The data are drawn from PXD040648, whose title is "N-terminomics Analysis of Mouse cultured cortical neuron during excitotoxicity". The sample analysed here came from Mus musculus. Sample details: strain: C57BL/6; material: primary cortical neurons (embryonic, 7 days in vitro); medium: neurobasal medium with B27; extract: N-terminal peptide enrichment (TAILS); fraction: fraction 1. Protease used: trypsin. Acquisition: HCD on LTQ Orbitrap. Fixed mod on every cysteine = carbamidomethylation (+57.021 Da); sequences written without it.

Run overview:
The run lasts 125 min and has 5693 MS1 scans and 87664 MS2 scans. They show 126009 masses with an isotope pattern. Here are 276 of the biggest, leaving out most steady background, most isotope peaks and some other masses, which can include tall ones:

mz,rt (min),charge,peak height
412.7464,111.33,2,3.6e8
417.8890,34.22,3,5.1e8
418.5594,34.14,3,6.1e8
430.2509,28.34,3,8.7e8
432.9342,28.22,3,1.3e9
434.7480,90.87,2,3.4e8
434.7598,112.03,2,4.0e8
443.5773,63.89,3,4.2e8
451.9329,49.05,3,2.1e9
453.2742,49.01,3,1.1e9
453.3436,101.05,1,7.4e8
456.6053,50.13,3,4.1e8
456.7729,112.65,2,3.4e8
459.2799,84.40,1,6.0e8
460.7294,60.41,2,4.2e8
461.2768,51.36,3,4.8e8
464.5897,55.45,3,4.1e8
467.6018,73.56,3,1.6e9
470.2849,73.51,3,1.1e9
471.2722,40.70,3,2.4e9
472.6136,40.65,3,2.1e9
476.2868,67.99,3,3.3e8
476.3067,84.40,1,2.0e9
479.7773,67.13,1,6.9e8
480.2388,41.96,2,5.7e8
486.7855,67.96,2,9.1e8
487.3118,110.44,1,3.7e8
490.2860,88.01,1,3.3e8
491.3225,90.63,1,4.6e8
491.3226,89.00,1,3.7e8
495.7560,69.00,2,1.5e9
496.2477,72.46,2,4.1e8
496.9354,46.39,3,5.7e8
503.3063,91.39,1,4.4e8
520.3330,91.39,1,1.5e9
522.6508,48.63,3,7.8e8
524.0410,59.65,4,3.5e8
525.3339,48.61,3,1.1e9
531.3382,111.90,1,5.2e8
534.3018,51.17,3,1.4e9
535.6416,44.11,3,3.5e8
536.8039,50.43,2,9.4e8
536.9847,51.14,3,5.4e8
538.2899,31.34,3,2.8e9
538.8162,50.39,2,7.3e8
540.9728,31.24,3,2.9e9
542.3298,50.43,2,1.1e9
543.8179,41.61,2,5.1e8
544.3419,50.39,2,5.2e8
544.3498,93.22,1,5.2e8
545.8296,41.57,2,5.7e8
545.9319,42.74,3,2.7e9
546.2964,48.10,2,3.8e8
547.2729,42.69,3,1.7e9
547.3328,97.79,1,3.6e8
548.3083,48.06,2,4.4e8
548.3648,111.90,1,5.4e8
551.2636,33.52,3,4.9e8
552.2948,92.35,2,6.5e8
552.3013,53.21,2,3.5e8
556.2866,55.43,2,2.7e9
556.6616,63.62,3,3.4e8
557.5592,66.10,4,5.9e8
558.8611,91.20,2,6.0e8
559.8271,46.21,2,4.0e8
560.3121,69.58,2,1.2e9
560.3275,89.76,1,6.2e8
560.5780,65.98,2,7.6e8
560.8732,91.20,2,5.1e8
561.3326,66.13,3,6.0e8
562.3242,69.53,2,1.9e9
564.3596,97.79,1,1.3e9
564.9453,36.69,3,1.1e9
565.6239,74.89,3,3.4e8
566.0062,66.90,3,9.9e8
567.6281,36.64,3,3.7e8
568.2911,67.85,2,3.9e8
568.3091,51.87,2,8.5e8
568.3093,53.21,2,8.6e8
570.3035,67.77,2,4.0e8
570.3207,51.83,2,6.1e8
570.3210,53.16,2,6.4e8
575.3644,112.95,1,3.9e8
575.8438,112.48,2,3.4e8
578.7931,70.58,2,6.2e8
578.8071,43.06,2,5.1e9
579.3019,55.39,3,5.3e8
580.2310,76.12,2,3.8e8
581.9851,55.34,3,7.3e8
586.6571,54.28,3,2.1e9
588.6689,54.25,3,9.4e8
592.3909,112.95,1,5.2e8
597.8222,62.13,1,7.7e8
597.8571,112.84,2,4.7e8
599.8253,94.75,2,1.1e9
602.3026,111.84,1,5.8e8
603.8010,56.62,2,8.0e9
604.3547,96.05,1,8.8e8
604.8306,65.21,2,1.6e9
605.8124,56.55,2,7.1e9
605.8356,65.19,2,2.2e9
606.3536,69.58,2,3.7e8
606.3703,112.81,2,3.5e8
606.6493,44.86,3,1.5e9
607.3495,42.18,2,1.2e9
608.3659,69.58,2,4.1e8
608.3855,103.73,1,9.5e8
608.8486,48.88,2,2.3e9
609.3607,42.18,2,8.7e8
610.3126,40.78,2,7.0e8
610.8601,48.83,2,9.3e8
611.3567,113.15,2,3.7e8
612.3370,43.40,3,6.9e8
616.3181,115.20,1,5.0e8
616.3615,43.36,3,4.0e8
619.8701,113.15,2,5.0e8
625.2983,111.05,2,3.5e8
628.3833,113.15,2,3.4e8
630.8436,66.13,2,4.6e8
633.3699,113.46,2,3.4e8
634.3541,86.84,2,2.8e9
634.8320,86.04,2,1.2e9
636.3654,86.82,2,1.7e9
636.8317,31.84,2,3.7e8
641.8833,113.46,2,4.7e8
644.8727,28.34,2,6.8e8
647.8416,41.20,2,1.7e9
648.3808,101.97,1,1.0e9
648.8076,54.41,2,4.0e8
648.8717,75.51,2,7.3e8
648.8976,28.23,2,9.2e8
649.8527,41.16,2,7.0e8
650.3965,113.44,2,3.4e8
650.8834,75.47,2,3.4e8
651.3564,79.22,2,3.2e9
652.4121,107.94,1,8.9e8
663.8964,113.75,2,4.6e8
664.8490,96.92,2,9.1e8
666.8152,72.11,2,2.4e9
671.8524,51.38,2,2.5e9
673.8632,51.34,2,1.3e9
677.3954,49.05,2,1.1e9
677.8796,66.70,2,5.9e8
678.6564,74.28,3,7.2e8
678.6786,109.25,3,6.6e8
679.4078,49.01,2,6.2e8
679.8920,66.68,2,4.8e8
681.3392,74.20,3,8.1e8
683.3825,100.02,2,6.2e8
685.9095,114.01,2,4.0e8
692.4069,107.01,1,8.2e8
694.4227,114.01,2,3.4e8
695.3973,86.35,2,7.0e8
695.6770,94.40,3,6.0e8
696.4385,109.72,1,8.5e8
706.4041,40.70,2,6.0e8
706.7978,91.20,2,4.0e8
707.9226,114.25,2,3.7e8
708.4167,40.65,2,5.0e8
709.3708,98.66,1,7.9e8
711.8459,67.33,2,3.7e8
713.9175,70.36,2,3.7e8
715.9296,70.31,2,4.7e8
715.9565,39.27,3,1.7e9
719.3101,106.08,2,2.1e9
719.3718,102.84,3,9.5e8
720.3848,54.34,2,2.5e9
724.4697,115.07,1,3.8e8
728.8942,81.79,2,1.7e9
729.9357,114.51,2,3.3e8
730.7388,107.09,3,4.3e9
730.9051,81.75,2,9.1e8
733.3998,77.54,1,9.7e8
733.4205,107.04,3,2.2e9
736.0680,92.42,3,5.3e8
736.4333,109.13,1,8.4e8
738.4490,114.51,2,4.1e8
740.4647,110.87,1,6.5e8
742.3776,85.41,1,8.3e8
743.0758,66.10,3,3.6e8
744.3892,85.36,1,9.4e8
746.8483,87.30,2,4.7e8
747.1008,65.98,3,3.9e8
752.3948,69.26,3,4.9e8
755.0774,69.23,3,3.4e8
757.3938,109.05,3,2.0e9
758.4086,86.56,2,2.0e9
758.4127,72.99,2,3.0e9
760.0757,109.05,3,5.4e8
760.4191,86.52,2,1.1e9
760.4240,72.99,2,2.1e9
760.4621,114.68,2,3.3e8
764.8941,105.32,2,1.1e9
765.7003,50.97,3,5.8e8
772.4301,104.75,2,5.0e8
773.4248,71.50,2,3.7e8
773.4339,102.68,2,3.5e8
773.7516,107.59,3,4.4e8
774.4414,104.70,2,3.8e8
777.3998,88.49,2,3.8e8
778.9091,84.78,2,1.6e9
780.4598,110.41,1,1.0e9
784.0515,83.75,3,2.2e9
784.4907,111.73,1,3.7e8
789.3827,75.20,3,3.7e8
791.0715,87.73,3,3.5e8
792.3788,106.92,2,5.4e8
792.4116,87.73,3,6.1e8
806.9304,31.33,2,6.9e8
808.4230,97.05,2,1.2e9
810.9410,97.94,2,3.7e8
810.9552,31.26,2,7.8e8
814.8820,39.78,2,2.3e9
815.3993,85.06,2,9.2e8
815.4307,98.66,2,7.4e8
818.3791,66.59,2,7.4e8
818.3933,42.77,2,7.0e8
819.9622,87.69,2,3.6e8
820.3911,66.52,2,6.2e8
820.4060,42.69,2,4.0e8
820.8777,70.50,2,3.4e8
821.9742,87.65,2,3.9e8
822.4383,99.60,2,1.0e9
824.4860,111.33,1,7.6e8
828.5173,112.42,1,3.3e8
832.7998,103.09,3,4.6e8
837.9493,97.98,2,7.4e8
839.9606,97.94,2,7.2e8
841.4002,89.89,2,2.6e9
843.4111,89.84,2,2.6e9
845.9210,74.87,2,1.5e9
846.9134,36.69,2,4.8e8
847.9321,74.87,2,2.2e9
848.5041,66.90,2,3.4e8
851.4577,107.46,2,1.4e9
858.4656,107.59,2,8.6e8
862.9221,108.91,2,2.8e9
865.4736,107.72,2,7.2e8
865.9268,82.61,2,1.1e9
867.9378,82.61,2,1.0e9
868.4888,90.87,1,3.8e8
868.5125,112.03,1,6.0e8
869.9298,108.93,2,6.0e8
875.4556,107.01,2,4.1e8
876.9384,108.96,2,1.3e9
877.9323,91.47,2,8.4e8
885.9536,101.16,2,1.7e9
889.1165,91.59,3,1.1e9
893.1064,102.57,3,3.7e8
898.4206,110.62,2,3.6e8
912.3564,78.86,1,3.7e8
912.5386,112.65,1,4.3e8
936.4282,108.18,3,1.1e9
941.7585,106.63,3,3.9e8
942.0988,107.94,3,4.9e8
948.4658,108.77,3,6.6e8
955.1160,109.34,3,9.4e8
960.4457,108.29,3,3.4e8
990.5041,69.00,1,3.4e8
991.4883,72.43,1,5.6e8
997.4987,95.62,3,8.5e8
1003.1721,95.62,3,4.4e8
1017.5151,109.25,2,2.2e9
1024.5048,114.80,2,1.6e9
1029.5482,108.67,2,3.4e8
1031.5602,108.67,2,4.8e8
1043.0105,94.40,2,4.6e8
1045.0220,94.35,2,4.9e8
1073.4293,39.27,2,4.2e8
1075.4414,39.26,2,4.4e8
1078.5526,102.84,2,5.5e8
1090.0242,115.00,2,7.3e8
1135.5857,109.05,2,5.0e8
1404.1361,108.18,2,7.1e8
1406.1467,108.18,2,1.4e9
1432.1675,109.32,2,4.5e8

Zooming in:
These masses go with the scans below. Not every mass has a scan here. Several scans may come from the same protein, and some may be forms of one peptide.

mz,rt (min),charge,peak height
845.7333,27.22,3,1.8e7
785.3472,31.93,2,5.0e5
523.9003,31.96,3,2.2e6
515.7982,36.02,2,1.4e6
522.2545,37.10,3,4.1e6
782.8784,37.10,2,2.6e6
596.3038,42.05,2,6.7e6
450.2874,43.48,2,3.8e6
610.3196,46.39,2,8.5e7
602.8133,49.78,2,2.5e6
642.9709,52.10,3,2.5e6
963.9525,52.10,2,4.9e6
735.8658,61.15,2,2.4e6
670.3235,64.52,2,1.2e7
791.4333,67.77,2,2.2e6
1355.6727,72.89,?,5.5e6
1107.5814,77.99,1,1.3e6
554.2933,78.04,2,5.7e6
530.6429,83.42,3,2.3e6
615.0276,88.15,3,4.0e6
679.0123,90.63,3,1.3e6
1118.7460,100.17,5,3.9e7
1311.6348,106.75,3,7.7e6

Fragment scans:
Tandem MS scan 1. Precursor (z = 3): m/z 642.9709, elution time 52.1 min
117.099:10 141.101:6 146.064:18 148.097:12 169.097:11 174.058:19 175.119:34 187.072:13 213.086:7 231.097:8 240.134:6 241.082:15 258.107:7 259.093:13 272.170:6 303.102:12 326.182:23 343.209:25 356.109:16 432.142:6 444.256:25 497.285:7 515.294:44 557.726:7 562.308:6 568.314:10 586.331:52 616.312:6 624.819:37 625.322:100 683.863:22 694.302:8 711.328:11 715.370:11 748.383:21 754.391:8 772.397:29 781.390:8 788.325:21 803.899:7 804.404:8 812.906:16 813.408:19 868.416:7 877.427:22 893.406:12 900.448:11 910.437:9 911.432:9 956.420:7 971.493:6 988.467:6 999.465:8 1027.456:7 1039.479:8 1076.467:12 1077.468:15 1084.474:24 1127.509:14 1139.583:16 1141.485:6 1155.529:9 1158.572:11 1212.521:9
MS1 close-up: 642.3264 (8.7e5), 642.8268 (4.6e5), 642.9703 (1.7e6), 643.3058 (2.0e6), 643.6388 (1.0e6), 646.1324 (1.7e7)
Annotated peaks: internal PA-CO = 141.101, a1 = 146.064, internal PA = 169.097, b1 = 174.058, y1 = 175.119, internal GE = 187.072, internal EE-CO = 231.097, internal PAA = 240.134, internal EE-H2O = 241.082, internal AGE = 258.107, internal EE = 259.093, b2 = 303.102, y3-NH3 = 326.182, y3 = 343.209, b3 = 432.142, y4 = 444.256, y5-H2O = 497.285, y5 = 515.294, y6-H2O = 568.314, y6 = 586.331, y15 2+ = 683.863, y7 = 715.370, y16 2+ = 748.383, y8-H2O = 754.391, y8 = 772.397, b6 = 788.325, y17-H2O 2+ = 803.899, y17-H2O 2+ iso1 = 804.404, y17 2+ = 812.906, y17 2+ iso1 = 813.408, y18-H2O 2+ = 868.416, y18 2+ = 877.427, y10 = 900.448, b8 = 956.420, y11 = 971.493, b9 = 1027.456, b10 = 1084.474, y13 = 1139.583, b12 = 1212.521
Call: [+42.0106]-MEEEARPAAGAGEAATPAR
Reliability: almost certain
Protein: Potassium/sodium hyperpolarization-activated cyclic nucleotide-gated channel 3 (Hcn3, O88705)

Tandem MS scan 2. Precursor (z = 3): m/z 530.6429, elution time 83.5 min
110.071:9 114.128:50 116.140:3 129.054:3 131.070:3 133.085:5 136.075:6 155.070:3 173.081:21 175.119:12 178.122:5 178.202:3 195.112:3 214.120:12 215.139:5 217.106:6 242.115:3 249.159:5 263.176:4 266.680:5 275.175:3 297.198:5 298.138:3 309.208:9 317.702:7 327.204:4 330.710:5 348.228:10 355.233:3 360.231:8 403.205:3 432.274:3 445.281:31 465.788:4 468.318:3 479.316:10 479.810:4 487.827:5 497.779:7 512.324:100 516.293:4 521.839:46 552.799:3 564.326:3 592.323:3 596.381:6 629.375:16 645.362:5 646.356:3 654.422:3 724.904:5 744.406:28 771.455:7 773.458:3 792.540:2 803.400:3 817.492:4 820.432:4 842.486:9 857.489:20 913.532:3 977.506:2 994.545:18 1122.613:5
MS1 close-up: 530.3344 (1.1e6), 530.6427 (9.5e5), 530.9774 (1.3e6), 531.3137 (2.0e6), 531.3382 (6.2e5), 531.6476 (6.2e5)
Annotated peaks: Imm-H = 110.071, a1 = 114.128, y1 = 175.119, internal VNL = 327.204, b3 = 355.233, y3 = 403.205, b4 = 468.318, y8 2+ = 497.779, y4 = 516.293, y9-H2O 2+ = 552.799, b5 = 596.381, y5 = 629.375, y12 2+ = 724.904, y6 = 744.406, y7 = 857.489, y8-NH3 = 977.506, y8 = 994.545, y9 = 1122.613
Call: [+28.0313]-LVNLQHLDLLNNR
Reliability: highly likely
Protein: Leucine-rich repeat-containing protein 59 (Lrrc59, Q922Q8)

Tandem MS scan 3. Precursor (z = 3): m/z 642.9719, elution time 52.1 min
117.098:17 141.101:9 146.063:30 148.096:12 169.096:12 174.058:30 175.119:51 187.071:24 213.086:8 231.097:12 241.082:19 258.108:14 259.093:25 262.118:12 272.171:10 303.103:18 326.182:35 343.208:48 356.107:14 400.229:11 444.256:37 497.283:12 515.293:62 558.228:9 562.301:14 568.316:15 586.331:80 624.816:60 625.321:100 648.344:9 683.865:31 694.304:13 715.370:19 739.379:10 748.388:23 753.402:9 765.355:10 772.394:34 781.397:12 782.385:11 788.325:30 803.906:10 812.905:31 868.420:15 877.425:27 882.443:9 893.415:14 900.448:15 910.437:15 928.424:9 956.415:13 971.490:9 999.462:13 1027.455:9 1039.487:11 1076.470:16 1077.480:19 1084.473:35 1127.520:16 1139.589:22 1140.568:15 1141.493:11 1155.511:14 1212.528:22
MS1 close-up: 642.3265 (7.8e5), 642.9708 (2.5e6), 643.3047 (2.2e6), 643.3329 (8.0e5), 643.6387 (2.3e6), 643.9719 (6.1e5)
Same precursor as scan 1 and at about the same time. The peaks in common include scan 1's y8, y10, y11, y13, y15 2+, y16 2+, y17 2+ and y18 2+.
Annotated peaks: internal PA-CO = 141.101, a1 = 146.063, internal PA = 169.096, b1 = 174.058, y1 = 175.119, internal GE = 187.071, internal EE-CO = 231.097, internal EE-H2O = 241.082, internal AGE = 258.108, internal EE = 259.093, b2 = 303.103, y3-NH3 = 326.182, y3 = 343.208, y4 = 444.256, y5-H2O = 497.283, y5 = 515.293, y6-H2O = 568.316, y6 = 586.331, y14 2+ = 648.344, y15 2+ = 683.865, y7 = 715.370, y16-H2O 2+ = 739.379, y16 2+ = 748.388, y8 = 772.394, b6 = 788.325, y17-H2O 2+ = 803.906, y17 2+ = 812.905, y18-H2O 2+ = 868.420, y18 2+ = 877.425, y10-H2O = 882.443, y10 = 900.448, a8 = 928.424, b8 = 956.415, y11 = 971.490, a9 = 999.462, b9 = 1027.455, b10 = 1084.473, a11 = 1127.520, y13 = 1139.589, b11 = 1155.511, b12 = 1212.528
Call: [+42.0106]-MEEEARPAAGAGEAATPAR
Reliability: almost certain
Protein: Potassium/sodium hyperpolarization-activated cyclic nucleotide-gated channel 3 (Hcn3, O88705)

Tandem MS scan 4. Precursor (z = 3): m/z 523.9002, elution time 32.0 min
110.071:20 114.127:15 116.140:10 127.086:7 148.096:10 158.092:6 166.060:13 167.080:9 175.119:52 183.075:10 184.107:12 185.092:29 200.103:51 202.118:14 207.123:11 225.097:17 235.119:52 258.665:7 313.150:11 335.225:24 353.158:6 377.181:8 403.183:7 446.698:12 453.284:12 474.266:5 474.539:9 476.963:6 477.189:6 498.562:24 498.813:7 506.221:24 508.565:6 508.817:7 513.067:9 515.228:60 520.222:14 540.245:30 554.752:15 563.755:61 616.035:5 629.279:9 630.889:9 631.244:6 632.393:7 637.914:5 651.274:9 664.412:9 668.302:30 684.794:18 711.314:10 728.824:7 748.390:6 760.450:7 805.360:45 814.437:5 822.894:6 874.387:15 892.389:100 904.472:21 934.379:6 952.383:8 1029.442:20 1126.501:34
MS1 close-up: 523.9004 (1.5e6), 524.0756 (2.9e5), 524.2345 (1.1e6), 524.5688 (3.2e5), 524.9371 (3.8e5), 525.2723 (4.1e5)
Annotated peaks: Imm-H = 110.071, y1-NH3 = 158.092, b2-H2O = 167.080, y1 = 175.119, b2 = 185.092, internal AQ = 200.103, internal PH-CO = 207.123, internal HS = 225.097, internal PH = 235.119, b3 = 313.150, internal SHQ = 353.158, y3 = 377.181, y6 2+ = 403.183, y7 2+ = 446.698, y8-H2O 2+ = 506.221, y8 2+ = 515.228, y4 = 540.245, y9-H2O 2+ = 554.752, y9 2+ = 563.755, y10 2+ = 629.279, y5-NH3 = 651.274, y5 = 668.302, y11-NH3 2+ = 684.794, y12 2+ = 728.824, y6 = 805.360, y7-H2O = 874.387, y7 = 892.389, y8 = 1029.442, y9 = 1126.501
Call: [+42.0106]-AAQMPHSHQYSDR
Reliability: almost certain
Protein: Dual specificity tyrosine-phosphorylation-regulated kinase 1A (Dyrk1a, Q61214)

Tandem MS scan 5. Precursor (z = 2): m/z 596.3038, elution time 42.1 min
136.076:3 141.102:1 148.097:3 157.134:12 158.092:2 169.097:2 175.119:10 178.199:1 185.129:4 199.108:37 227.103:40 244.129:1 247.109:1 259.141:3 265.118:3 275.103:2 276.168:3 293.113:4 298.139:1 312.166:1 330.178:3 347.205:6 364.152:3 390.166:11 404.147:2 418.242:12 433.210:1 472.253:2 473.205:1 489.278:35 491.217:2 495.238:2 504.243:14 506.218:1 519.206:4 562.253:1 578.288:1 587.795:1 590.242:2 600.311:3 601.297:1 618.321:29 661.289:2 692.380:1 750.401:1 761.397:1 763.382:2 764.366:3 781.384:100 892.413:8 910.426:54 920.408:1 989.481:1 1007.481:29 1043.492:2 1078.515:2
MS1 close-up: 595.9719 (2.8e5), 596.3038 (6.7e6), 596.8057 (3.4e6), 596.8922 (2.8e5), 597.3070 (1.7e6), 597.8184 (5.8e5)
Annotated peaks: Imm-Y = 136.076, internal AP-CO = 141.102, a2 = 157.134, y1-NH3 = 158.092, internal AP = 169.097, y1 = 175.119, b2 = 185.129, internal PE-CO = 199.108, internal PE = 227.103, internal AAT = 244.129, y2-NH3 = 259.141, internal EY-CO = 265.118, internal EY-H2O = 275.103, y2 = 276.168, internal EY = 293.113, internal APE = 298.139, y3-NH3 = 330.178, y3 = 347.205, internal YEA = 364.152, internal PEY = 390.166, y4 = 418.242, y5-NH3 = 472.253, y5 = 489.278, y9-H2O 2+ = 495.238, y9 2+ = 504.243, internal PEYE = 519.206, precursor-NH3 2+ = 587.795, internal PEYEA = 590.242, y6-H2O = 600.311, y6-NH3 = 601.297, y6 = 618.321, y7 = 781.384, y8-H2O = 892.413, y8 = 910.426, y9 = 1007.481, y10 = 1078.515
Call: LAPEYEAAATR
Reliability: almost certain
Protein: Protein disulfide-isomerase A3 (Pdia3, P27773)

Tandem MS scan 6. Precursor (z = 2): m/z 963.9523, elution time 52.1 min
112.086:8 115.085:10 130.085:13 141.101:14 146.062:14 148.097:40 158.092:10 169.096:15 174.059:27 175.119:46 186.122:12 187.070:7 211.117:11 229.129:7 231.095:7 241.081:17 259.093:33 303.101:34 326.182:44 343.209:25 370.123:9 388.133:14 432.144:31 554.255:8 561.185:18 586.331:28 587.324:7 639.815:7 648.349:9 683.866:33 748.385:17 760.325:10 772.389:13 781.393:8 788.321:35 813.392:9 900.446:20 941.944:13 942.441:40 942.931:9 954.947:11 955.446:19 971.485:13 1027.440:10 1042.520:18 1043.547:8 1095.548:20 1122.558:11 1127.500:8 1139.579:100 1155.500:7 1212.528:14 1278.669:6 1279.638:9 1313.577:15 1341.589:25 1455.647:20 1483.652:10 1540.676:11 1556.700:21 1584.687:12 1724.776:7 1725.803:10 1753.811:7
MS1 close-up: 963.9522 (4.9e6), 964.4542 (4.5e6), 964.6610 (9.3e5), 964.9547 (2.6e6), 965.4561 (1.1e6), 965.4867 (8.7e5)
Same neutral mass as scan 1, at another charge and at about the same time. The peaks in common include scan 1's y3, y6, y8, y10, y11, y13, y15 2+ and y16 2+.
Annotated peaks: Imm-R-NH3 = 112.086, internal PA-CO = 141.101, a1 = 146.062, y1-NH3 = 158.092, internal PA = 169.096, b1 = 174.059, y1 = 175.119, internal GE = 187.070, y2-NH3 = 229.129, internal EE-CO = 231.095, internal EE-H2O = 241.081, internal EE = 259.093, b2 = 303.101, y3-NH3 = 326.182, y3 = 343.209, internal EEE-H2O = 370.123, internal EEE = 388.133, b3 = 432.144, b4 = 561.185, y6 = 586.331, y14 2+ = 648.349, y15 2+ = 683.866, y16 2+ = 748.385, a6 = 760.325, y8 = 772.389, b6 = 788.321, y10 = 900.446, precursor-H2O 2+ = 954.947, precursor-NH3 2+ = 955.446, y11 = 971.485, b9 = 1027.440, y12 = 1042.520, y13-NH3 = 1122.558, y13 = 1139.579, b11 = 1155.500, b12 = 1212.528, y14-NH3 = 1278.669, a13 = 1313.577, b13 = 1341.589, a15 = 1455.647, b15 = 1483.652, a16 = 1556.700, b16 = 1584.687
Call: [+42.0106]-MEEEARPAAGAGEAATPAR
Reliability: almost certain
Protein: Potassium/sodium hyperpolarization-activated cyclic nucleotide-gated channel 3 (Hcn3, O88705)

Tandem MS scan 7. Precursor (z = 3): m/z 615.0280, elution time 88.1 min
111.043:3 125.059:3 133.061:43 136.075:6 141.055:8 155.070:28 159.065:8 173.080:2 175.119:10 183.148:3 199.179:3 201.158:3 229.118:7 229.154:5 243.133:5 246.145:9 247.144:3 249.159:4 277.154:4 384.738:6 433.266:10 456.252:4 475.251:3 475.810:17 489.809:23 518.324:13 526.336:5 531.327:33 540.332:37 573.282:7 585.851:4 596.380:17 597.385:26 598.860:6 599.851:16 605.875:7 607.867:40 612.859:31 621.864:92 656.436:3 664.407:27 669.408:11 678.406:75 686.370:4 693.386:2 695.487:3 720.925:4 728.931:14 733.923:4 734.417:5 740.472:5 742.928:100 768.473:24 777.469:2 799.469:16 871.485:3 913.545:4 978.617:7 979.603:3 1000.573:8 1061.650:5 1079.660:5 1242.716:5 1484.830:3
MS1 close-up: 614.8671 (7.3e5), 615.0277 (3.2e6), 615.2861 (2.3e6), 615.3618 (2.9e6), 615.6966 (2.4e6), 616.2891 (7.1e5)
Annotated peaks: y1 = 133.061, Imm-Y = 136.075, y2-NH3 = 229.118, internal LE = 243.133, y2 = 246.145, internal YL-CO = 249.159, internal YL = 277.154, b7 2+ = 384.738, b8 2+ = 433.266, b4 = 456.252, b9 2+ = 489.809, b10-H2O 2+ = 531.327, b10 2+ = 540.332, b11-H2O 2+ = 612.859, b11 2+ = 621.864, b6 = 669.408, b12 2+ = 678.406, b13-H2O 2+ = 733.923, b13-NH3 2+ = 734.417, b13 2+ = 742.928, b7 = 768.473, b14 2+ = 799.469, b9 = 978.617, b10-H2O = 1061.650, b10 = 1079.660, b11 = 1242.716
Call: GNQK[+28.0313]GK[+28.0313]VPITYLELLN
Reliability: highly likely
Protein: Endophilin-B1 (Sh3glb1, Q9JK48)

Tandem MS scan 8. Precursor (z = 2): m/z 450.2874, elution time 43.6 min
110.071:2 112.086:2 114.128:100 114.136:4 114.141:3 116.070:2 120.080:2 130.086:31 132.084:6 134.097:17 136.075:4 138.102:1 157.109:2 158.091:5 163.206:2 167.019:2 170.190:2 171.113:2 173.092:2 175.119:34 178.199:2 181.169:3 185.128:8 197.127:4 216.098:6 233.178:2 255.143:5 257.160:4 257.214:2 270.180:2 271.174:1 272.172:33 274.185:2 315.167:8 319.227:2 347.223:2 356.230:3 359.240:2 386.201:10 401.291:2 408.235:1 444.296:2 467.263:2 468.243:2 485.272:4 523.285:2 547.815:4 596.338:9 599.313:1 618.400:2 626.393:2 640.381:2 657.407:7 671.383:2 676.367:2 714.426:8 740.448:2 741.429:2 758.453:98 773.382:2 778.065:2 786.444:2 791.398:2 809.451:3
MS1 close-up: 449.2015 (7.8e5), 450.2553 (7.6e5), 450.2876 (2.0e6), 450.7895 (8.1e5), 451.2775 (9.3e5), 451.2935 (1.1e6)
Annotated peaks: Imm-R-NH3 = 112.086, a1 = 114.128, y1-H2O = 157.109, y1-NH3 = 158.091, internal VA = 171.113, y1 = 175.119, internal TN = 216.098, y2-NH3 = 257.160, internal VAV = 270.180, y2 = 274.185, internal TNV = 315.167, y3-NH3 = 356.230, y4 = 444.296, b6 = 626.393, y6-NH3 = 640.381, y6 = 657.407, y7-H2O = 740.448, y7-NH3 = 741.429, y7 = 758.453
Call: [+28.0313]-LTNVAVVR
Reliability: highly likely
Protein: Ribosome maturation protein SBDS (Sbds, P70122)

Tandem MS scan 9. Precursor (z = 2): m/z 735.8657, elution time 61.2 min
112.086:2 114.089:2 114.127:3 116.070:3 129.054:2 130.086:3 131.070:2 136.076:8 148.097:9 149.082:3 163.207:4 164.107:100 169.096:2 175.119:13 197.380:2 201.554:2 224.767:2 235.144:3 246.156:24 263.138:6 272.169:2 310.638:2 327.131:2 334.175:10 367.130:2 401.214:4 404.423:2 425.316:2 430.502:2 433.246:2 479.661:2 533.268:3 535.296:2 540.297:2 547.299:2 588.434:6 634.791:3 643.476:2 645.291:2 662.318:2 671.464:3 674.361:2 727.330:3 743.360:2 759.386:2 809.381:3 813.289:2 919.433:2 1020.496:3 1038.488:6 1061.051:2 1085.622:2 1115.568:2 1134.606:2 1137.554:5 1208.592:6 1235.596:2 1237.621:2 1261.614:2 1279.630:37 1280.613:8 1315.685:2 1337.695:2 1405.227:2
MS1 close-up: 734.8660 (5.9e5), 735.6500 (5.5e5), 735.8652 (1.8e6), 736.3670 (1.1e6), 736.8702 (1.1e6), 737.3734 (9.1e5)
Annotated peaks: Imm-R-NH3 = 112.086, Imm-Y = 136.076, a1 = 164.107, y1 = 175.119, a2 = 235.144, y2 = 246.156, b2 = 263.138, b3 = 334.175, b4 = 433.246, y5 = 533.268, y6-NH3 = 645.291, y7 = 809.381, y8-H2O = 919.433, y9 = 1038.488, y10 = 1137.554, y11 = 1208.592, y12-H2O = 1261.614, y12 = 1279.630
Call: [+28.0313]-YAAVTQFEATDAR
Reliability: highly likely
Protein: Puromycin-sensitive aminopeptidase (Npepps, Q11011)

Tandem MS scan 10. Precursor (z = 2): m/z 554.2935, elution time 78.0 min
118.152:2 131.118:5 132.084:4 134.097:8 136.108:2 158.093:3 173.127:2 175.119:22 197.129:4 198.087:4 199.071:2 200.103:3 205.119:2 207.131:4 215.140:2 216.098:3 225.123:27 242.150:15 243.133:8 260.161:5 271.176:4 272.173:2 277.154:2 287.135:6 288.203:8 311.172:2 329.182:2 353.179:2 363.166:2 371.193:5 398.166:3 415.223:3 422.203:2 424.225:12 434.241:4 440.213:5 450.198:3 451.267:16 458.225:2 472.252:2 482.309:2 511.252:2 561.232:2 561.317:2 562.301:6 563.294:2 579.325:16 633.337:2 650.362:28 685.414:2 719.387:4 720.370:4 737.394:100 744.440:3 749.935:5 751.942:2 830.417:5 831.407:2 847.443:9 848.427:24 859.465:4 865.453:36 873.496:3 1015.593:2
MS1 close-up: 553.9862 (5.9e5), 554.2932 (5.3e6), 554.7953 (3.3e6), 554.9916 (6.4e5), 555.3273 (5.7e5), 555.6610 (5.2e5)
Annotated peaks: y1-NH3 = 158.093, y1 = 175.119, internal QS-H2O = 198.087, internal AQ = 200.103, a2 = 215.140, internal QS = 216.098, b2-H2O = 225.123, internal LQ = 242.150, b2 = 243.133, y2-NH3 = 271.176, internal YL = 277.154, internal QSA = 287.135, y2 = 288.203, internal LQS-H2O = 311.172, internal LQS = 329.182, b3-H2O = 353.179, internal AQY = 363.166, b3 = 371.193, y7-H2O 2+ = 424.225, y3-NH3 = 434.241, b4-H2O = 440.213, internal SAQY = 450.198, y3 = 451.267, b4 = 458.225, b5-H2O = 511.252, y4-H2O = 561.317, y4-NH3 = 562.301, y4 = 579.325, y5-NH3 = 633.337, y5 = 650.362, y6-H2O = 719.387, y6-NH3 = 720.370, y6 = 737.394, y7-H2O = 847.443, y7-NH3 = 848.427, y7 = 865.453
Call: [+42.0106]-SLQSAQYLR
Reliability: almost certain
Protein: Nonsense-mediated mRNA decay factor SMG7 (Smg7, Q5RJH6)

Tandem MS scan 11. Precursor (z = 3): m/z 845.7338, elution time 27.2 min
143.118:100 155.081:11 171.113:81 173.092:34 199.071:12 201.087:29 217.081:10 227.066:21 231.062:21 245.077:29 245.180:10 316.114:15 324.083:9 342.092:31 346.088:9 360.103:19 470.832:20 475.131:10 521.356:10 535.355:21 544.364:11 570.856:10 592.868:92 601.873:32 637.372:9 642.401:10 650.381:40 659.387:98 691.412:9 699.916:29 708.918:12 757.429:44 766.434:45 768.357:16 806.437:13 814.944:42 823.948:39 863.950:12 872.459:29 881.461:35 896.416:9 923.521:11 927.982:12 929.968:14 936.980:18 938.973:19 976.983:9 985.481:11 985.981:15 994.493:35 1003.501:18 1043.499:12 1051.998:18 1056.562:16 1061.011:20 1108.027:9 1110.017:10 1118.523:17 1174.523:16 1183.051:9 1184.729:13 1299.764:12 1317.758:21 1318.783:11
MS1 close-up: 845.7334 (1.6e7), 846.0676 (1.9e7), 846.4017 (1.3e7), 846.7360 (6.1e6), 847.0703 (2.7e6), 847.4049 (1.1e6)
Annotated peaks: no ion series assigned
Call: no reliable match

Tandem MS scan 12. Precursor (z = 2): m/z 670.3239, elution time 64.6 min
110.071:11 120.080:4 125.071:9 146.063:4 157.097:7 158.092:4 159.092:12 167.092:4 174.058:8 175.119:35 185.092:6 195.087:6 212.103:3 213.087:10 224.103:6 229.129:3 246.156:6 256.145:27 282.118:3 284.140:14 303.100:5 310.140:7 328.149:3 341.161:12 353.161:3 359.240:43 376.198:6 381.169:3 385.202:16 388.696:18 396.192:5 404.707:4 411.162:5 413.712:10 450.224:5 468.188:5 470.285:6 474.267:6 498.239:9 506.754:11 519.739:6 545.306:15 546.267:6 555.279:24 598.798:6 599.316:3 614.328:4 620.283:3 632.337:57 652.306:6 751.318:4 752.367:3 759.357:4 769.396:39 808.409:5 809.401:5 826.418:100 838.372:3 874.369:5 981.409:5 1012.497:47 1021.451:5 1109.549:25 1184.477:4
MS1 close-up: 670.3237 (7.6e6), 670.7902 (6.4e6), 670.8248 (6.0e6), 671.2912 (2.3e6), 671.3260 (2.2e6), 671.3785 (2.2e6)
Annotated peaks: Imm-H = 110.071, internal SP-CO = 157.097, y1-NH3 = 158.092, Imm-W = 159.092, internal GH-CO = 167.092, y1 = 175.119, internal SP = 185.092, internal GH = 195.087, b2-H2O = 213.087, y2-NH3 = 229.129, y2 = 246.156, internal PW-CO = 256.145, internal GHS = 282.118, internal PW = 284.140, b3-H2O = 310.140, b3 = 328.149, internal PWG = 341.161, y3 = 359.240, y7-H2O 2+ = 376.198, internal WGH = 381.169, y7 2+ = 385.202, y8-H2O 2+ = 404.707, internal HSAD = 411.162, y8 2+ = 413.712, y4 = 474.267, y9-NH3 2+ = 498.239, y9 2+ = 506.754, y5 = 545.306, y10 2+ = 555.279, y11 2+ = 598.798, y6-H2O = 614.328, y6 = 632.337, y7-NH3 = 752.367, y7 = 769.396, y8-H2O = 808.409, y8 = 826.418, b9 = 981.409, y9 = 1012.497, y10 = 1109.549
Call: [+42.0106]-TSPWGHSADLAR
Reliability: almost certain
Protein: Ribosomal protein S6 kinase delta-1 (Rps6kc1, Q8BLK9)

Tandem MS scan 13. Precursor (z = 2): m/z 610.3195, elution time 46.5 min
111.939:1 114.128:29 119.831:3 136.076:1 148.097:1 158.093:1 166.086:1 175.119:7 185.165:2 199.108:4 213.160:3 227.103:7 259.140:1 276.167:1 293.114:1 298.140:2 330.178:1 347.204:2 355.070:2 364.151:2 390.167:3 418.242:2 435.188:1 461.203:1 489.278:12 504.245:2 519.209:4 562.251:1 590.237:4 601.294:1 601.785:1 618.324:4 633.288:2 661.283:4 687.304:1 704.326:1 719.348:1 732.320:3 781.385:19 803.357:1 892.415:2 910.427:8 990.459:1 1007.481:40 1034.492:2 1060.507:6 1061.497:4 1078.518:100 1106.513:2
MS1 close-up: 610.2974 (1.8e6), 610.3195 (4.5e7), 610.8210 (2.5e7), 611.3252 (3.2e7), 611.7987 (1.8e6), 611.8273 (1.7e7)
Compared with scan 5, the neutral mass is about 28.03 Da heavier. Shared peaks include scan 5's y4, y5, y6, y7, y8, y9, y9 2+ and y10. Moved by the same mass: that scan's b2 to 213.160.
Annotated peaks: a1 = 114.128, Imm-Y = 136.076, y1-NH3 = 158.093, y1 = 175.119, a2 = 185.165, internal PE-CO = 199.108, b2 = 213.160, internal PE = 227.103, y2-NH3 = 259.140, y2 = 276.167, internal EY = 293.114, internal APE = 298.140, y3-NH3 = 330.178, y3 = 347.204, internal YEA = 364.151, internal PEY = 390.167, y4 = 418.242, internal YEAA = 435.188, internal APEY = 461.203, y5 = 489.278, y9 2+ = 504.245, internal PEYE = 519.209, y6-NH3 = 601.294, y6 = 618.324, internal PEYEAA = 661.283, y7 = 781.385, y8-H2O = 892.415, y8 = 910.427, y9-NH3 = 990.459, y9 = 1007.481, y10-H2O = 1060.507, y10-NH3 = 1061.497, y10 = 1078.518
Call: [+28.0313]-LAPEYEAAATR
Reliability: highly likely
Protein: Protein disulfide-isomerase A3 (Pdia3, P27773)

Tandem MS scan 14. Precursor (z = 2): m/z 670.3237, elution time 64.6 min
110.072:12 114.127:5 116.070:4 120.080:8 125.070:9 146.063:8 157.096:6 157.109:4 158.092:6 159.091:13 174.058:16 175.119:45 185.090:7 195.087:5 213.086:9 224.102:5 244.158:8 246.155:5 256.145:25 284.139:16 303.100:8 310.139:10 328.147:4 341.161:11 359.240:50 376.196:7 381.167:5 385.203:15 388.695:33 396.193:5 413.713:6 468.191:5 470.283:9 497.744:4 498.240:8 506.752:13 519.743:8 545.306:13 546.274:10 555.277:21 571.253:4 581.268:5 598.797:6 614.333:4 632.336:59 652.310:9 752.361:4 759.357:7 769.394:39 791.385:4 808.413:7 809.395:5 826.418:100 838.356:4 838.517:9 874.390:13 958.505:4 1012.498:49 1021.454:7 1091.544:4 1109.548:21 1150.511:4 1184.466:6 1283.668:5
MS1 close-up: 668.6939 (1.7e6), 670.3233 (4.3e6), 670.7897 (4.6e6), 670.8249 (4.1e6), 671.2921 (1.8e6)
The same precursor as scan 12 and at about the same time. The peaks in common include scan 12's y7 2+, y8, y8 2+, y9, y9 2+, y10, y10 2+ and y11 2+.
Annotated peaks: Imm-H = 110.072, a1 = 116.070, internal SP-CO = 157.096, y1-H2O = 157.109, y1-NH3 = 158.092, Imm-W = 159.091, y1 = 175.119, internal SP = 185.090, internal GH = 195.087, b2-H2O = 213.086, y2 = 246.155, internal PW-CO = 256.145, internal PW = 284.139, b3-H2O = 310.139, b3 = 328.147, internal PWG = 341.161, y3 = 359.240, y7-H2O 2+ = 376.196, internal WGH = 381.167, y7 2+ = 385.203, y8 2+ = 413.713, y9-H2O 2+ = 497.744, y9-NH3 2+ = 498.240, y9 2+ = 506.752, y5 = 545.306, y10-H2O 2+ = 546.274, y10 2+ = 555.277, b5 = 571.253, y11 2+ = 598.797, y6-H2O = 614.333, y6 = 632.336, y7-NH3 = 752.361, y7 = 769.394, y8-H2O = 808.413, y8-NH3 = 809.395, y8 = 826.418, y9 = 1012.498, y10-H2O = 1091.544, y10 = 1109.548
Call: [+42.0106]-TSPWGHSADLAR
Reliability: almost certain
Protein: Ribosomal protein S6 kinase delta-1 (Rps6kc1, Q8BLK9)

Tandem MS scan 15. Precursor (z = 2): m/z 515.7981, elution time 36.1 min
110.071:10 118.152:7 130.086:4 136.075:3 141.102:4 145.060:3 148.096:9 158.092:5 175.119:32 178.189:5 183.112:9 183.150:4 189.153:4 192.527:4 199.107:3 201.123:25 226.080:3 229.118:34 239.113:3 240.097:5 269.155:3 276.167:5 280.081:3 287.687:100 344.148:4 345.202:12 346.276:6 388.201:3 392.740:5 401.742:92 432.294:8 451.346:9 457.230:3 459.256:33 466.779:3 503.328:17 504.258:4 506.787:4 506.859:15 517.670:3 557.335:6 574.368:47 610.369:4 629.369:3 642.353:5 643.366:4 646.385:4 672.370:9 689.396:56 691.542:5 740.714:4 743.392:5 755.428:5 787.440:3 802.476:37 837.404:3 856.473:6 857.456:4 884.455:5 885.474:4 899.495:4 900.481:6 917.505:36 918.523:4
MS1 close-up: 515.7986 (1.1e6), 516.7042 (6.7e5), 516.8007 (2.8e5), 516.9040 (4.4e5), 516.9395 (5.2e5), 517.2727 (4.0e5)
Annotated peaks: y1-NH3 = 158.092, y1 = 175.119, a2 = 201.123, b2 = 229.118, y2 = 276.167, y5 2+ = 287.687, internal DLD = 344.148, y6 2+ = 345.202, y7-H2O 2+ = 392.740, y7 2+ = 401.742, y3 = 432.294, b4 = 457.230, y8 2+ = 459.256, y4 = 503.328, precursor-H2O 2+ = 506.787, y5-NH3 = 557.335, y5 = 574.368, y6-NH3 = 672.370, y6 = 689.396, b7 = 755.428, y7 = 802.476, b8 = 856.473, y8-H2O = 899.495, y8-NH3 = 900.481, y8 = 917.505
Call: LDLDAAK[+28.0313]TR
Reliability: highly likely
Protein: Endophilin-B1 (Sh3glb1, Q9JK48)

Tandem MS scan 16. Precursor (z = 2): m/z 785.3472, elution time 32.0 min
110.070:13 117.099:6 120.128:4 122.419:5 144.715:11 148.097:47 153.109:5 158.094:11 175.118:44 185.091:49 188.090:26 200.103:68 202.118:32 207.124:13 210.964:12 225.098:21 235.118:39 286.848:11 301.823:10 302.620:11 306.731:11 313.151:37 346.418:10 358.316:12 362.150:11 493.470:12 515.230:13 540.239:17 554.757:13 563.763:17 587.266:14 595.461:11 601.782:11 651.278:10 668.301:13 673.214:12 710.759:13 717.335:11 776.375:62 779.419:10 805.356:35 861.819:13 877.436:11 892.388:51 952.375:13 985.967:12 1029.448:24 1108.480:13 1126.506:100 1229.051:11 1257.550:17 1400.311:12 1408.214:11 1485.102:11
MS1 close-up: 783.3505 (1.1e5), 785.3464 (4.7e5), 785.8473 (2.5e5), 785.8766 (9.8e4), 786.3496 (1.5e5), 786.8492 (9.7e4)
The same neutral mass as scan 4, in a different charge state and at about the same time. The peaks in common include scan 4's y4, y5, y6, y7, y8, y8 2+, y9 and y9 2+.
Annotated peaks: Imm-H = 110.070, y1-NH3 = 158.094, y1 = 175.118, b2 = 185.091, internal AQ = 200.103, internal PH-CO = 207.124, internal HS = 225.098, internal PH = 235.118, b3 = 313.151, y8 2+ = 515.230, y4 = 540.239, y9-H2O 2+ = 554.757, y9 2+ = 563.763, internal PHSHQ = 587.266, y5-NH3 = 651.278, y5 = 668.301, y6 = 805.356, y7 = 892.388, y8 = 1029.448, y9-H2O = 1108.480, y9 = 1126.506, y10 = 1257.550
Call: [+42.0106]-AAQMPHSHQYSDR
Reliability: almost certain
Protein: Dual specificity tyrosine-phosphorylation-regulated kinase 1A (Dyrk1a, Q61214)

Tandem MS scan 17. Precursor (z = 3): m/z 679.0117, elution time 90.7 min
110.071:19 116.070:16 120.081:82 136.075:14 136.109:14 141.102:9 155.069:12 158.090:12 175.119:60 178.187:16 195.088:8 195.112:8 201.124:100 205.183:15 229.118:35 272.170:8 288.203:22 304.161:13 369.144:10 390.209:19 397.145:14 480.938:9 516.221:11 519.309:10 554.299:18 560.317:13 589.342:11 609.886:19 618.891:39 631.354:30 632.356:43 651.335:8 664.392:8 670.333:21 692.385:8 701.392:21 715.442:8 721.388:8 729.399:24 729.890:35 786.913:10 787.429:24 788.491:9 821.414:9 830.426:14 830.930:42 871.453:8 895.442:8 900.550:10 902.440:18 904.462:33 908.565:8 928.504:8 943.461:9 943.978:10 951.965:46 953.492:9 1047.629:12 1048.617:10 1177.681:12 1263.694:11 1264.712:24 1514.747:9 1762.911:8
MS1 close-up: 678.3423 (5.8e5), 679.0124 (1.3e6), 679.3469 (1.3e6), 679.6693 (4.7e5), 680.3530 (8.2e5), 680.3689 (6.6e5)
Annotated peaks: Imm-H = 110.071, Imm-F = 120.081, y1-NH3 = 158.090, y1 = 175.119, internal GH = 195.088, a2 = 201.124, b2 = 229.118, y2 = 288.203, internal SDGH = 397.145, y5 = 560.317, y6 = 631.354, y11 2+ = 632.356, y13 2+ = 729.399, y14 2+ = 786.913, y15-H2O 2+ = 821.414, y15 2+ = 830.426, y16-NH3 2+ = 895.442, y9 = 1047.629, y11 = 1263.694
Call: DLFSDGHSEFLK[+28.0313]AASNLR
Reliability: highly likely
Protein: Protein disulfide-isomerase A3 (Pdia3, P27773)

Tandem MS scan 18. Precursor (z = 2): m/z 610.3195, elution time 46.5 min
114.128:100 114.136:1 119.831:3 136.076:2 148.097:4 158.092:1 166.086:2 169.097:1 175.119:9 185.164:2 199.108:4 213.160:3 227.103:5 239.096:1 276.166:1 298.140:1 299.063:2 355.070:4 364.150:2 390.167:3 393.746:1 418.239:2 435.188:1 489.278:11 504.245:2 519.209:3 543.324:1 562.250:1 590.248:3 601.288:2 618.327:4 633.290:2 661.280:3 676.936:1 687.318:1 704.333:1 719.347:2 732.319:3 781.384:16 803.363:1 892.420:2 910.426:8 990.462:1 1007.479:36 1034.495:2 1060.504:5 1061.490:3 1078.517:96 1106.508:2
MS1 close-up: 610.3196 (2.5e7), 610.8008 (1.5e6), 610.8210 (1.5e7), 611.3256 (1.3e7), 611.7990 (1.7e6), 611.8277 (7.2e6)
The same precursor as scan 13 and at about the same time. Recurring here: that scan's y4, y5, y6, y7, y8, y9, y9 2+ and y10.
Annotated peaks: a1 = 114.128, Imm-Y = 136.076, y1-NH3 = 158.092, internal AP = 169.097, y1 = 175.119, a2 = 185.164, internal PE-CO = 199.108, b2 = 213.160, internal PE = 227.103, y2 = 276.166, internal APE = 298.140, internal YEA = 364.150, internal PEY = 390.167, y4 = 418.239, internal YEAA = 435.188, y5 = 489.278, y9 2+ = 504.245, internal PEYE = 519.209, internal PEYEA = 590.248, y6 = 618.327, internal PEYEAA = 661.280, y7 = 781.384, y8-H2O = 892.420, y8 = 910.426, y9-NH3 = 990.462, y9 = 1007.479, y10-H2O = 1060.504, y10-NH3 = 1061.490, y10 = 1078.517
Call: [+28.0313]-LAPEYEAAATR
Reliability: highly likely
Protein: Protein disulfide-isomerase A3 (Pdia3, P27773)

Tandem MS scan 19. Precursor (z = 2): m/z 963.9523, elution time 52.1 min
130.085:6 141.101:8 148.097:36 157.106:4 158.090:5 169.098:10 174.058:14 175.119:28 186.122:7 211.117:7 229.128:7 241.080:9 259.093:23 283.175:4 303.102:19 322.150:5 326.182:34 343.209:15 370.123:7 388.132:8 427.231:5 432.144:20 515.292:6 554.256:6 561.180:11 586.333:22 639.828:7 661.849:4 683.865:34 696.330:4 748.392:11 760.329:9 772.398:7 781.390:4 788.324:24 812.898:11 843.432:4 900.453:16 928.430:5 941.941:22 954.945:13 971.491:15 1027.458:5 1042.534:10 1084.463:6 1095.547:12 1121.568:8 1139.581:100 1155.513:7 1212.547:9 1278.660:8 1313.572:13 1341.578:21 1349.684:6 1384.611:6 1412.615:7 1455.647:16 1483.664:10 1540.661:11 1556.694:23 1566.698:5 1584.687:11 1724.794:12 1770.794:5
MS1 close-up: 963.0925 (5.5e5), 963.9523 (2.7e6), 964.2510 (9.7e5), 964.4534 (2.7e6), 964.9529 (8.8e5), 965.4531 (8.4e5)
The same precursor as scan 6 and at about the same time. The peaks in common include scan 6's y6, y8, y10, y11, y12, y13, y15 2+ and y16 2+.
Annotated peaks: y1-NH3 = 158.090, internal PA = 169.098, b1 = 174.058, y1 = 175.119, y2-NH3 = 229.128, internal EE-H2O = 241.080, internal EE = 259.093, b2 = 303.102, y3-NH3 = 326.182, y3 = 343.209, internal EEE-H2O = 370.123, internal EEE = 388.132, y4-NH3 = 427.231, b3 = 432.144, y5 = 515.292, b4 = 561.180, y6 = 586.333, y14-NH3 2+ = 639.828, y15 2+ = 683.865, y16 2+ = 748.392, a6 = 760.329, y8 = 772.398, b6 = 788.324, y17 2+ = 812.898, y9 = 843.432, y10 = 900.453, precursor-H2O 2+ = 954.945, y11 = 971.491, b9 = 1027.458, y12 = 1042.534, b10 = 1084.463, y13-H2O = 1121.568, y13 = 1139.581, b11 = 1155.513, b12 = 1212.547, y14-NH3 = 1278.660, a13 = 1313.572, b13 = 1341.578, y15-NH3 = 1349.684, a14 = 1384.611, b14 = 1412.615, a15 = 1455.647, b15 = 1483.664, a16 = 1556.694, b16-H2O = 1566.698, b16 = 1584.687
Call: [+42.0106]-MEEEARPAAGAGEAATPAR
Reliability: almost certain
Protein: Potassium/sodium hyperpolarization-activated cyclic nucleotide-gated channel 3 (Hcn3, O88705)

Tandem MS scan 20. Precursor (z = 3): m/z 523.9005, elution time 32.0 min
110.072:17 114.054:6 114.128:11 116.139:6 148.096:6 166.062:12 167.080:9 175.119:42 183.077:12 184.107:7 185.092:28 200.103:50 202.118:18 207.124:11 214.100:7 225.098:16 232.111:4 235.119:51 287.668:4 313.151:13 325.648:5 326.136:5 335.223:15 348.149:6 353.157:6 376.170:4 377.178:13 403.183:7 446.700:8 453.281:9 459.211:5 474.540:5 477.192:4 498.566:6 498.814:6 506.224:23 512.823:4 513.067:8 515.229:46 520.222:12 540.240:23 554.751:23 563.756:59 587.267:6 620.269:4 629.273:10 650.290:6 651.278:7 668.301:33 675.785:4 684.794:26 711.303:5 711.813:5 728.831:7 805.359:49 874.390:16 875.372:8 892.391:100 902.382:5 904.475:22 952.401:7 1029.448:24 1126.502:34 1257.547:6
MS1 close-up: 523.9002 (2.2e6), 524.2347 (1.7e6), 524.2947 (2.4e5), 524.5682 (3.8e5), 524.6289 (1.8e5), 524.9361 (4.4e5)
The same neutral mass as scan 16, at another charge and at about the same time. Recurring here: scan 16's y5, y6, y7, y8, y8 2+, y9, y9 2+ and y10.
Annotated peaks: Imm-H = 110.072, b1 = 114.054, b2-H2O = 167.080, y1 = 175.119, b2 = 185.092, internal AQ = 200.103, internal PH-CO = 207.124, internal HS = 225.098, internal PH = 235.119, b3 = 313.151, y5-H2O 2+ = 325.648, internal SHQ = 353.157, y3 = 377.178, y6 2+ = 403.183, y7 2+ = 446.700, internal PHSH = 459.211, y8-H2O 2+ = 506.224, y8 2+ = 515.229, y4 = 540.240, y9-H2O 2+ = 554.751, y9 2+ = 563.756, internal PHSHQ = 587.267, y10-H2O 2+ = 620.269, y10 2+ = 629.273, y5-H2O = 650.290, y5-NH3 = 651.278, y5 = 668.301, y11-NH3 2+ = 684.794, y6 = 805.359, y7-NH3 = 875.372, y7 = 892.391, y8 = 1029.448, y9 = 1126.502, y10 = 1257.547
Call: [+42.0106]-AAQMPHSHQYSDR
Reliability: almost certain
Protein: Dual specificity tyrosine-phosphorylation-regulated kinase 1A (Dyrk1a, Q61214)

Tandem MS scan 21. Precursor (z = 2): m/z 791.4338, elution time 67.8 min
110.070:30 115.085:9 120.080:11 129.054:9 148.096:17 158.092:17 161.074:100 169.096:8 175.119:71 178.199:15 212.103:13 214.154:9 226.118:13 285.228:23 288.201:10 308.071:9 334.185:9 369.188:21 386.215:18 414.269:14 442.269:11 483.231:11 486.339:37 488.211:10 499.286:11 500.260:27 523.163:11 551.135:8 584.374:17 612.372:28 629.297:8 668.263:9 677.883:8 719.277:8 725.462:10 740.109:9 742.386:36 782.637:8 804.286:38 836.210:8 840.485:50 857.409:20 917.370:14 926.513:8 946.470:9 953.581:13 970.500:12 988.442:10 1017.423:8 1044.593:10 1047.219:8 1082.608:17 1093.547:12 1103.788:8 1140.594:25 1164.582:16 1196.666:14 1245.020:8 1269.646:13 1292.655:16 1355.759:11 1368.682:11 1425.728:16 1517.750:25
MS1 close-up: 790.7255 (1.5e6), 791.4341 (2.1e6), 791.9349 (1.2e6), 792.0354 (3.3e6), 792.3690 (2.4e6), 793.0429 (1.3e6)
Annotated peaks: y1-NH3 = 158.092, y1 = 175.119, internal NP = 212.103, b2 = 214.154, a3 = 285.228, y3-NH3 = 369.188, y3 = 386.215, a4 = 414.269, b4 = 442.269, y4-NH3 = 483.231, b5 = 499.286, y4 = 500.260, a6 = 584.374, b6 = 612.372, y5 = 629.297, b7 = 725.462, y6 = 742.386, b8 = 840.485, y7 = 857.409, b9 = 953.581, y8 = 970.500, b10 = 1082.608, y10 = 1140.594, b11 = 1196.666, y11 = 1269.646, y13 = 1425.728
Call: [+28.0313]-KGVEGLIDIENPNR
Reliability: about even
Could also be: K[+28.0313]GVEGLIDIENPNR, less likely
These differ only in where the modification sits.
Protein: 28 kDa heat- and acid-stable phosphoprotein (Pdap1, Q3UHX2)

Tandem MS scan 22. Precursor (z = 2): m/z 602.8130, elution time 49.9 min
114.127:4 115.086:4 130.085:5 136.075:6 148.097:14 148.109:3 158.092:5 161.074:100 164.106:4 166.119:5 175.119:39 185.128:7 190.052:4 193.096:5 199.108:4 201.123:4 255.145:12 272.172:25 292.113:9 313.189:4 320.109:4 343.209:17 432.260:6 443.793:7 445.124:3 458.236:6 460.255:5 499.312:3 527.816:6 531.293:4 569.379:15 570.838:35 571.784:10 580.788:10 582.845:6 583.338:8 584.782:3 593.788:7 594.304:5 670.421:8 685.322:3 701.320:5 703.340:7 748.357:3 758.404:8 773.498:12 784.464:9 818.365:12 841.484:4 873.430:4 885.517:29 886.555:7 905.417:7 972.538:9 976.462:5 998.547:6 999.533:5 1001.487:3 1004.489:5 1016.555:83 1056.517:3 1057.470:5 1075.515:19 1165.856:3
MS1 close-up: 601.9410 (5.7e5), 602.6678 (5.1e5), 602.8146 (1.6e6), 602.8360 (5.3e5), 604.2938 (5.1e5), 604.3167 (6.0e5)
Annotated peaks: y1-NH3 = 158.092, a1 = 161.074, y1 = 175.119, internal TP = 199.108, a2 = 292.113, b2 = 320.109, y5 = 569.379, precursor-NH3 2+ = 594.304, y6 = 670.421, y7 = 784.464, y8 = 885.517, y9-H2O = 998.547, y9-NH3 = 999.533, y9 = 1016.555
Call: [+28.0313]-CMTNTPVVVR
Reliability: highly likely
Protein: Pyrroline-5-carboxylate reductase 2 (Pycr2, Q922Q4) (or a close relative)

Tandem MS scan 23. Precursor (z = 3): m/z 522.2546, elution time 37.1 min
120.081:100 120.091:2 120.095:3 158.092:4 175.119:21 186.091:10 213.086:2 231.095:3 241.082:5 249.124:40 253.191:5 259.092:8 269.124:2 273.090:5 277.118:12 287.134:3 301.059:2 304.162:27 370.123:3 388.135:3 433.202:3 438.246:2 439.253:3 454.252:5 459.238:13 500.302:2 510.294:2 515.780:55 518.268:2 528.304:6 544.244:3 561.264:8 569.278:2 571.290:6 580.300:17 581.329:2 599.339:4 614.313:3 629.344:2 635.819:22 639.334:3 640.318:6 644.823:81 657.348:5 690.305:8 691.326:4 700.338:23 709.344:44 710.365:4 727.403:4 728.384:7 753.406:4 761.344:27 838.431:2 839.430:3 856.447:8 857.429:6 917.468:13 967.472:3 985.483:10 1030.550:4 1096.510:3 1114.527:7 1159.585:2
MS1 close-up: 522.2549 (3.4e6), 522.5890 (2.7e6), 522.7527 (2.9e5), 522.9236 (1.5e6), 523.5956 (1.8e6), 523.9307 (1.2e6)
Annotated peaks: Imm-F = 120.081, y1-NH3 = 158.092, y1 = 175.119, internal EE-H2O = 241.082, a2 = 249.124, internal EE = 259.092, b2 = 277.118, y2-NH3 = 287.134, y2 = 304.162, internal EEE-H2O = 370.123, internal EEE = 388.135, y3 = 433.202, y7 2+ = 459.238, y8 2+ = 515.780, internal EEIK[+28.0313] = 528.304, y4 = 561.264, y9 2+ = 580.300, y10-H2O 2+ = 635.819, y10 2+ = 644.823, y5 = 690.305, y11-H2O 2+ = 700.338, y11 2+ = 709.344, y6 = 761.344, y7 = 917.468, y8 = 1030.550, y9 = 1159.585
Call: FEEEIK[+28.0313]AEQEER
Reliability: highly likely
Protein: EF hand domain containing 2 (Efhd2, Q8C845)

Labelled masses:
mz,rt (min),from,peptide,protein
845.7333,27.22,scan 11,not assigned,-
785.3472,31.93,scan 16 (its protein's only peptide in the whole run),[+42.0106]-AAQMPHSHQYSDR,Dyrk1a (rests on one peptide)
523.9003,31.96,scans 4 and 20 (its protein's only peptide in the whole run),[+42.0106]-AAQMPHSHQYSDR,Dyrk1a (rests on one peptide)
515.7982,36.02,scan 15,LDLDAAK[+28.0313]TR,Sh3glb1
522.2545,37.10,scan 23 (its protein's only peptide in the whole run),FEEEIK[+28.0313]AEQEER,Efhd2 (rests on one peptide)
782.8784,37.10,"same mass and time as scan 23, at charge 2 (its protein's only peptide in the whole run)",FEEEIK[+28.0313]AEQEER,Efhd2 (rests on one peptide)
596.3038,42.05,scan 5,LAPEYEAAATR,Pdia3
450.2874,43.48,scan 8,[+28.0313]-LTNVAVVR,Sbds
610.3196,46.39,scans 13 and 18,[+28.0313]-LAPEYEAAATR,Pdia3
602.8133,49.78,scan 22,[+28.0313]-CMTNTPVVVR,Pycr2 (or a close relative)
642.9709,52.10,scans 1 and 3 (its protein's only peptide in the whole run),[+42.0106]-MEEEARPAAGAGEAATPAR,Hcn3 (rests on one peptide)
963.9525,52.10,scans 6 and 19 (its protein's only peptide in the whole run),[+42.0106]-MEEEARPAAGAGEAATPAR,Hcn3 (rests on one peptide)
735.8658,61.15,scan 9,[+28.0313]-YAAVTQFEATDAR,Npepps
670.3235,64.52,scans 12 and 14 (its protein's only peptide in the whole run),[+42.0106]-TSPWGHSADLAR,Rps6kc1 (rests on one peptide)
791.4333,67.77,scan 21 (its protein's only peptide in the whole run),[+28.0313]-KGVEGLIDIENPNR (site uncertain),Pdap1 (rests on one peptide)
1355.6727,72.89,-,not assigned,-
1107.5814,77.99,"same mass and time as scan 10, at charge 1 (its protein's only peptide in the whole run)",[+42.0106]-SLQSAQYLR,Smg7 (rests on one peptide)
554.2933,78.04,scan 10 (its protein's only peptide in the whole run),[+42.0106]-SLQSAQYLR,Smg7 (rests on one peptide)
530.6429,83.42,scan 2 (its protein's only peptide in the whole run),[+28.0313]-LVNLQHLDLLNNR,Lrrc59 (rests on one peptide)
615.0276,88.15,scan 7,GNQK[+28.0313]GK[+28.0313]VPITYLELLN,Sh3glb1
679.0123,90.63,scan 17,DLFSDGHSEFLK[+28.0313]AASNLR,Pdia3
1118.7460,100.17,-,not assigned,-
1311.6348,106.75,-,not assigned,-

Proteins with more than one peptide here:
- Scans 5, 13, 17 and 18: 2 peptides of Protein disulfide-isomerase A3 (Pdia3, P27773). These scans cover residues 63-73 and 162-179 of its 505 residues.
- Scans 7 and 15: 2 peptides of Endophilin-B1 (Sh3glb1, Q9JK48). These scans cover residues 170-178 and 350-365 of its 365 residues.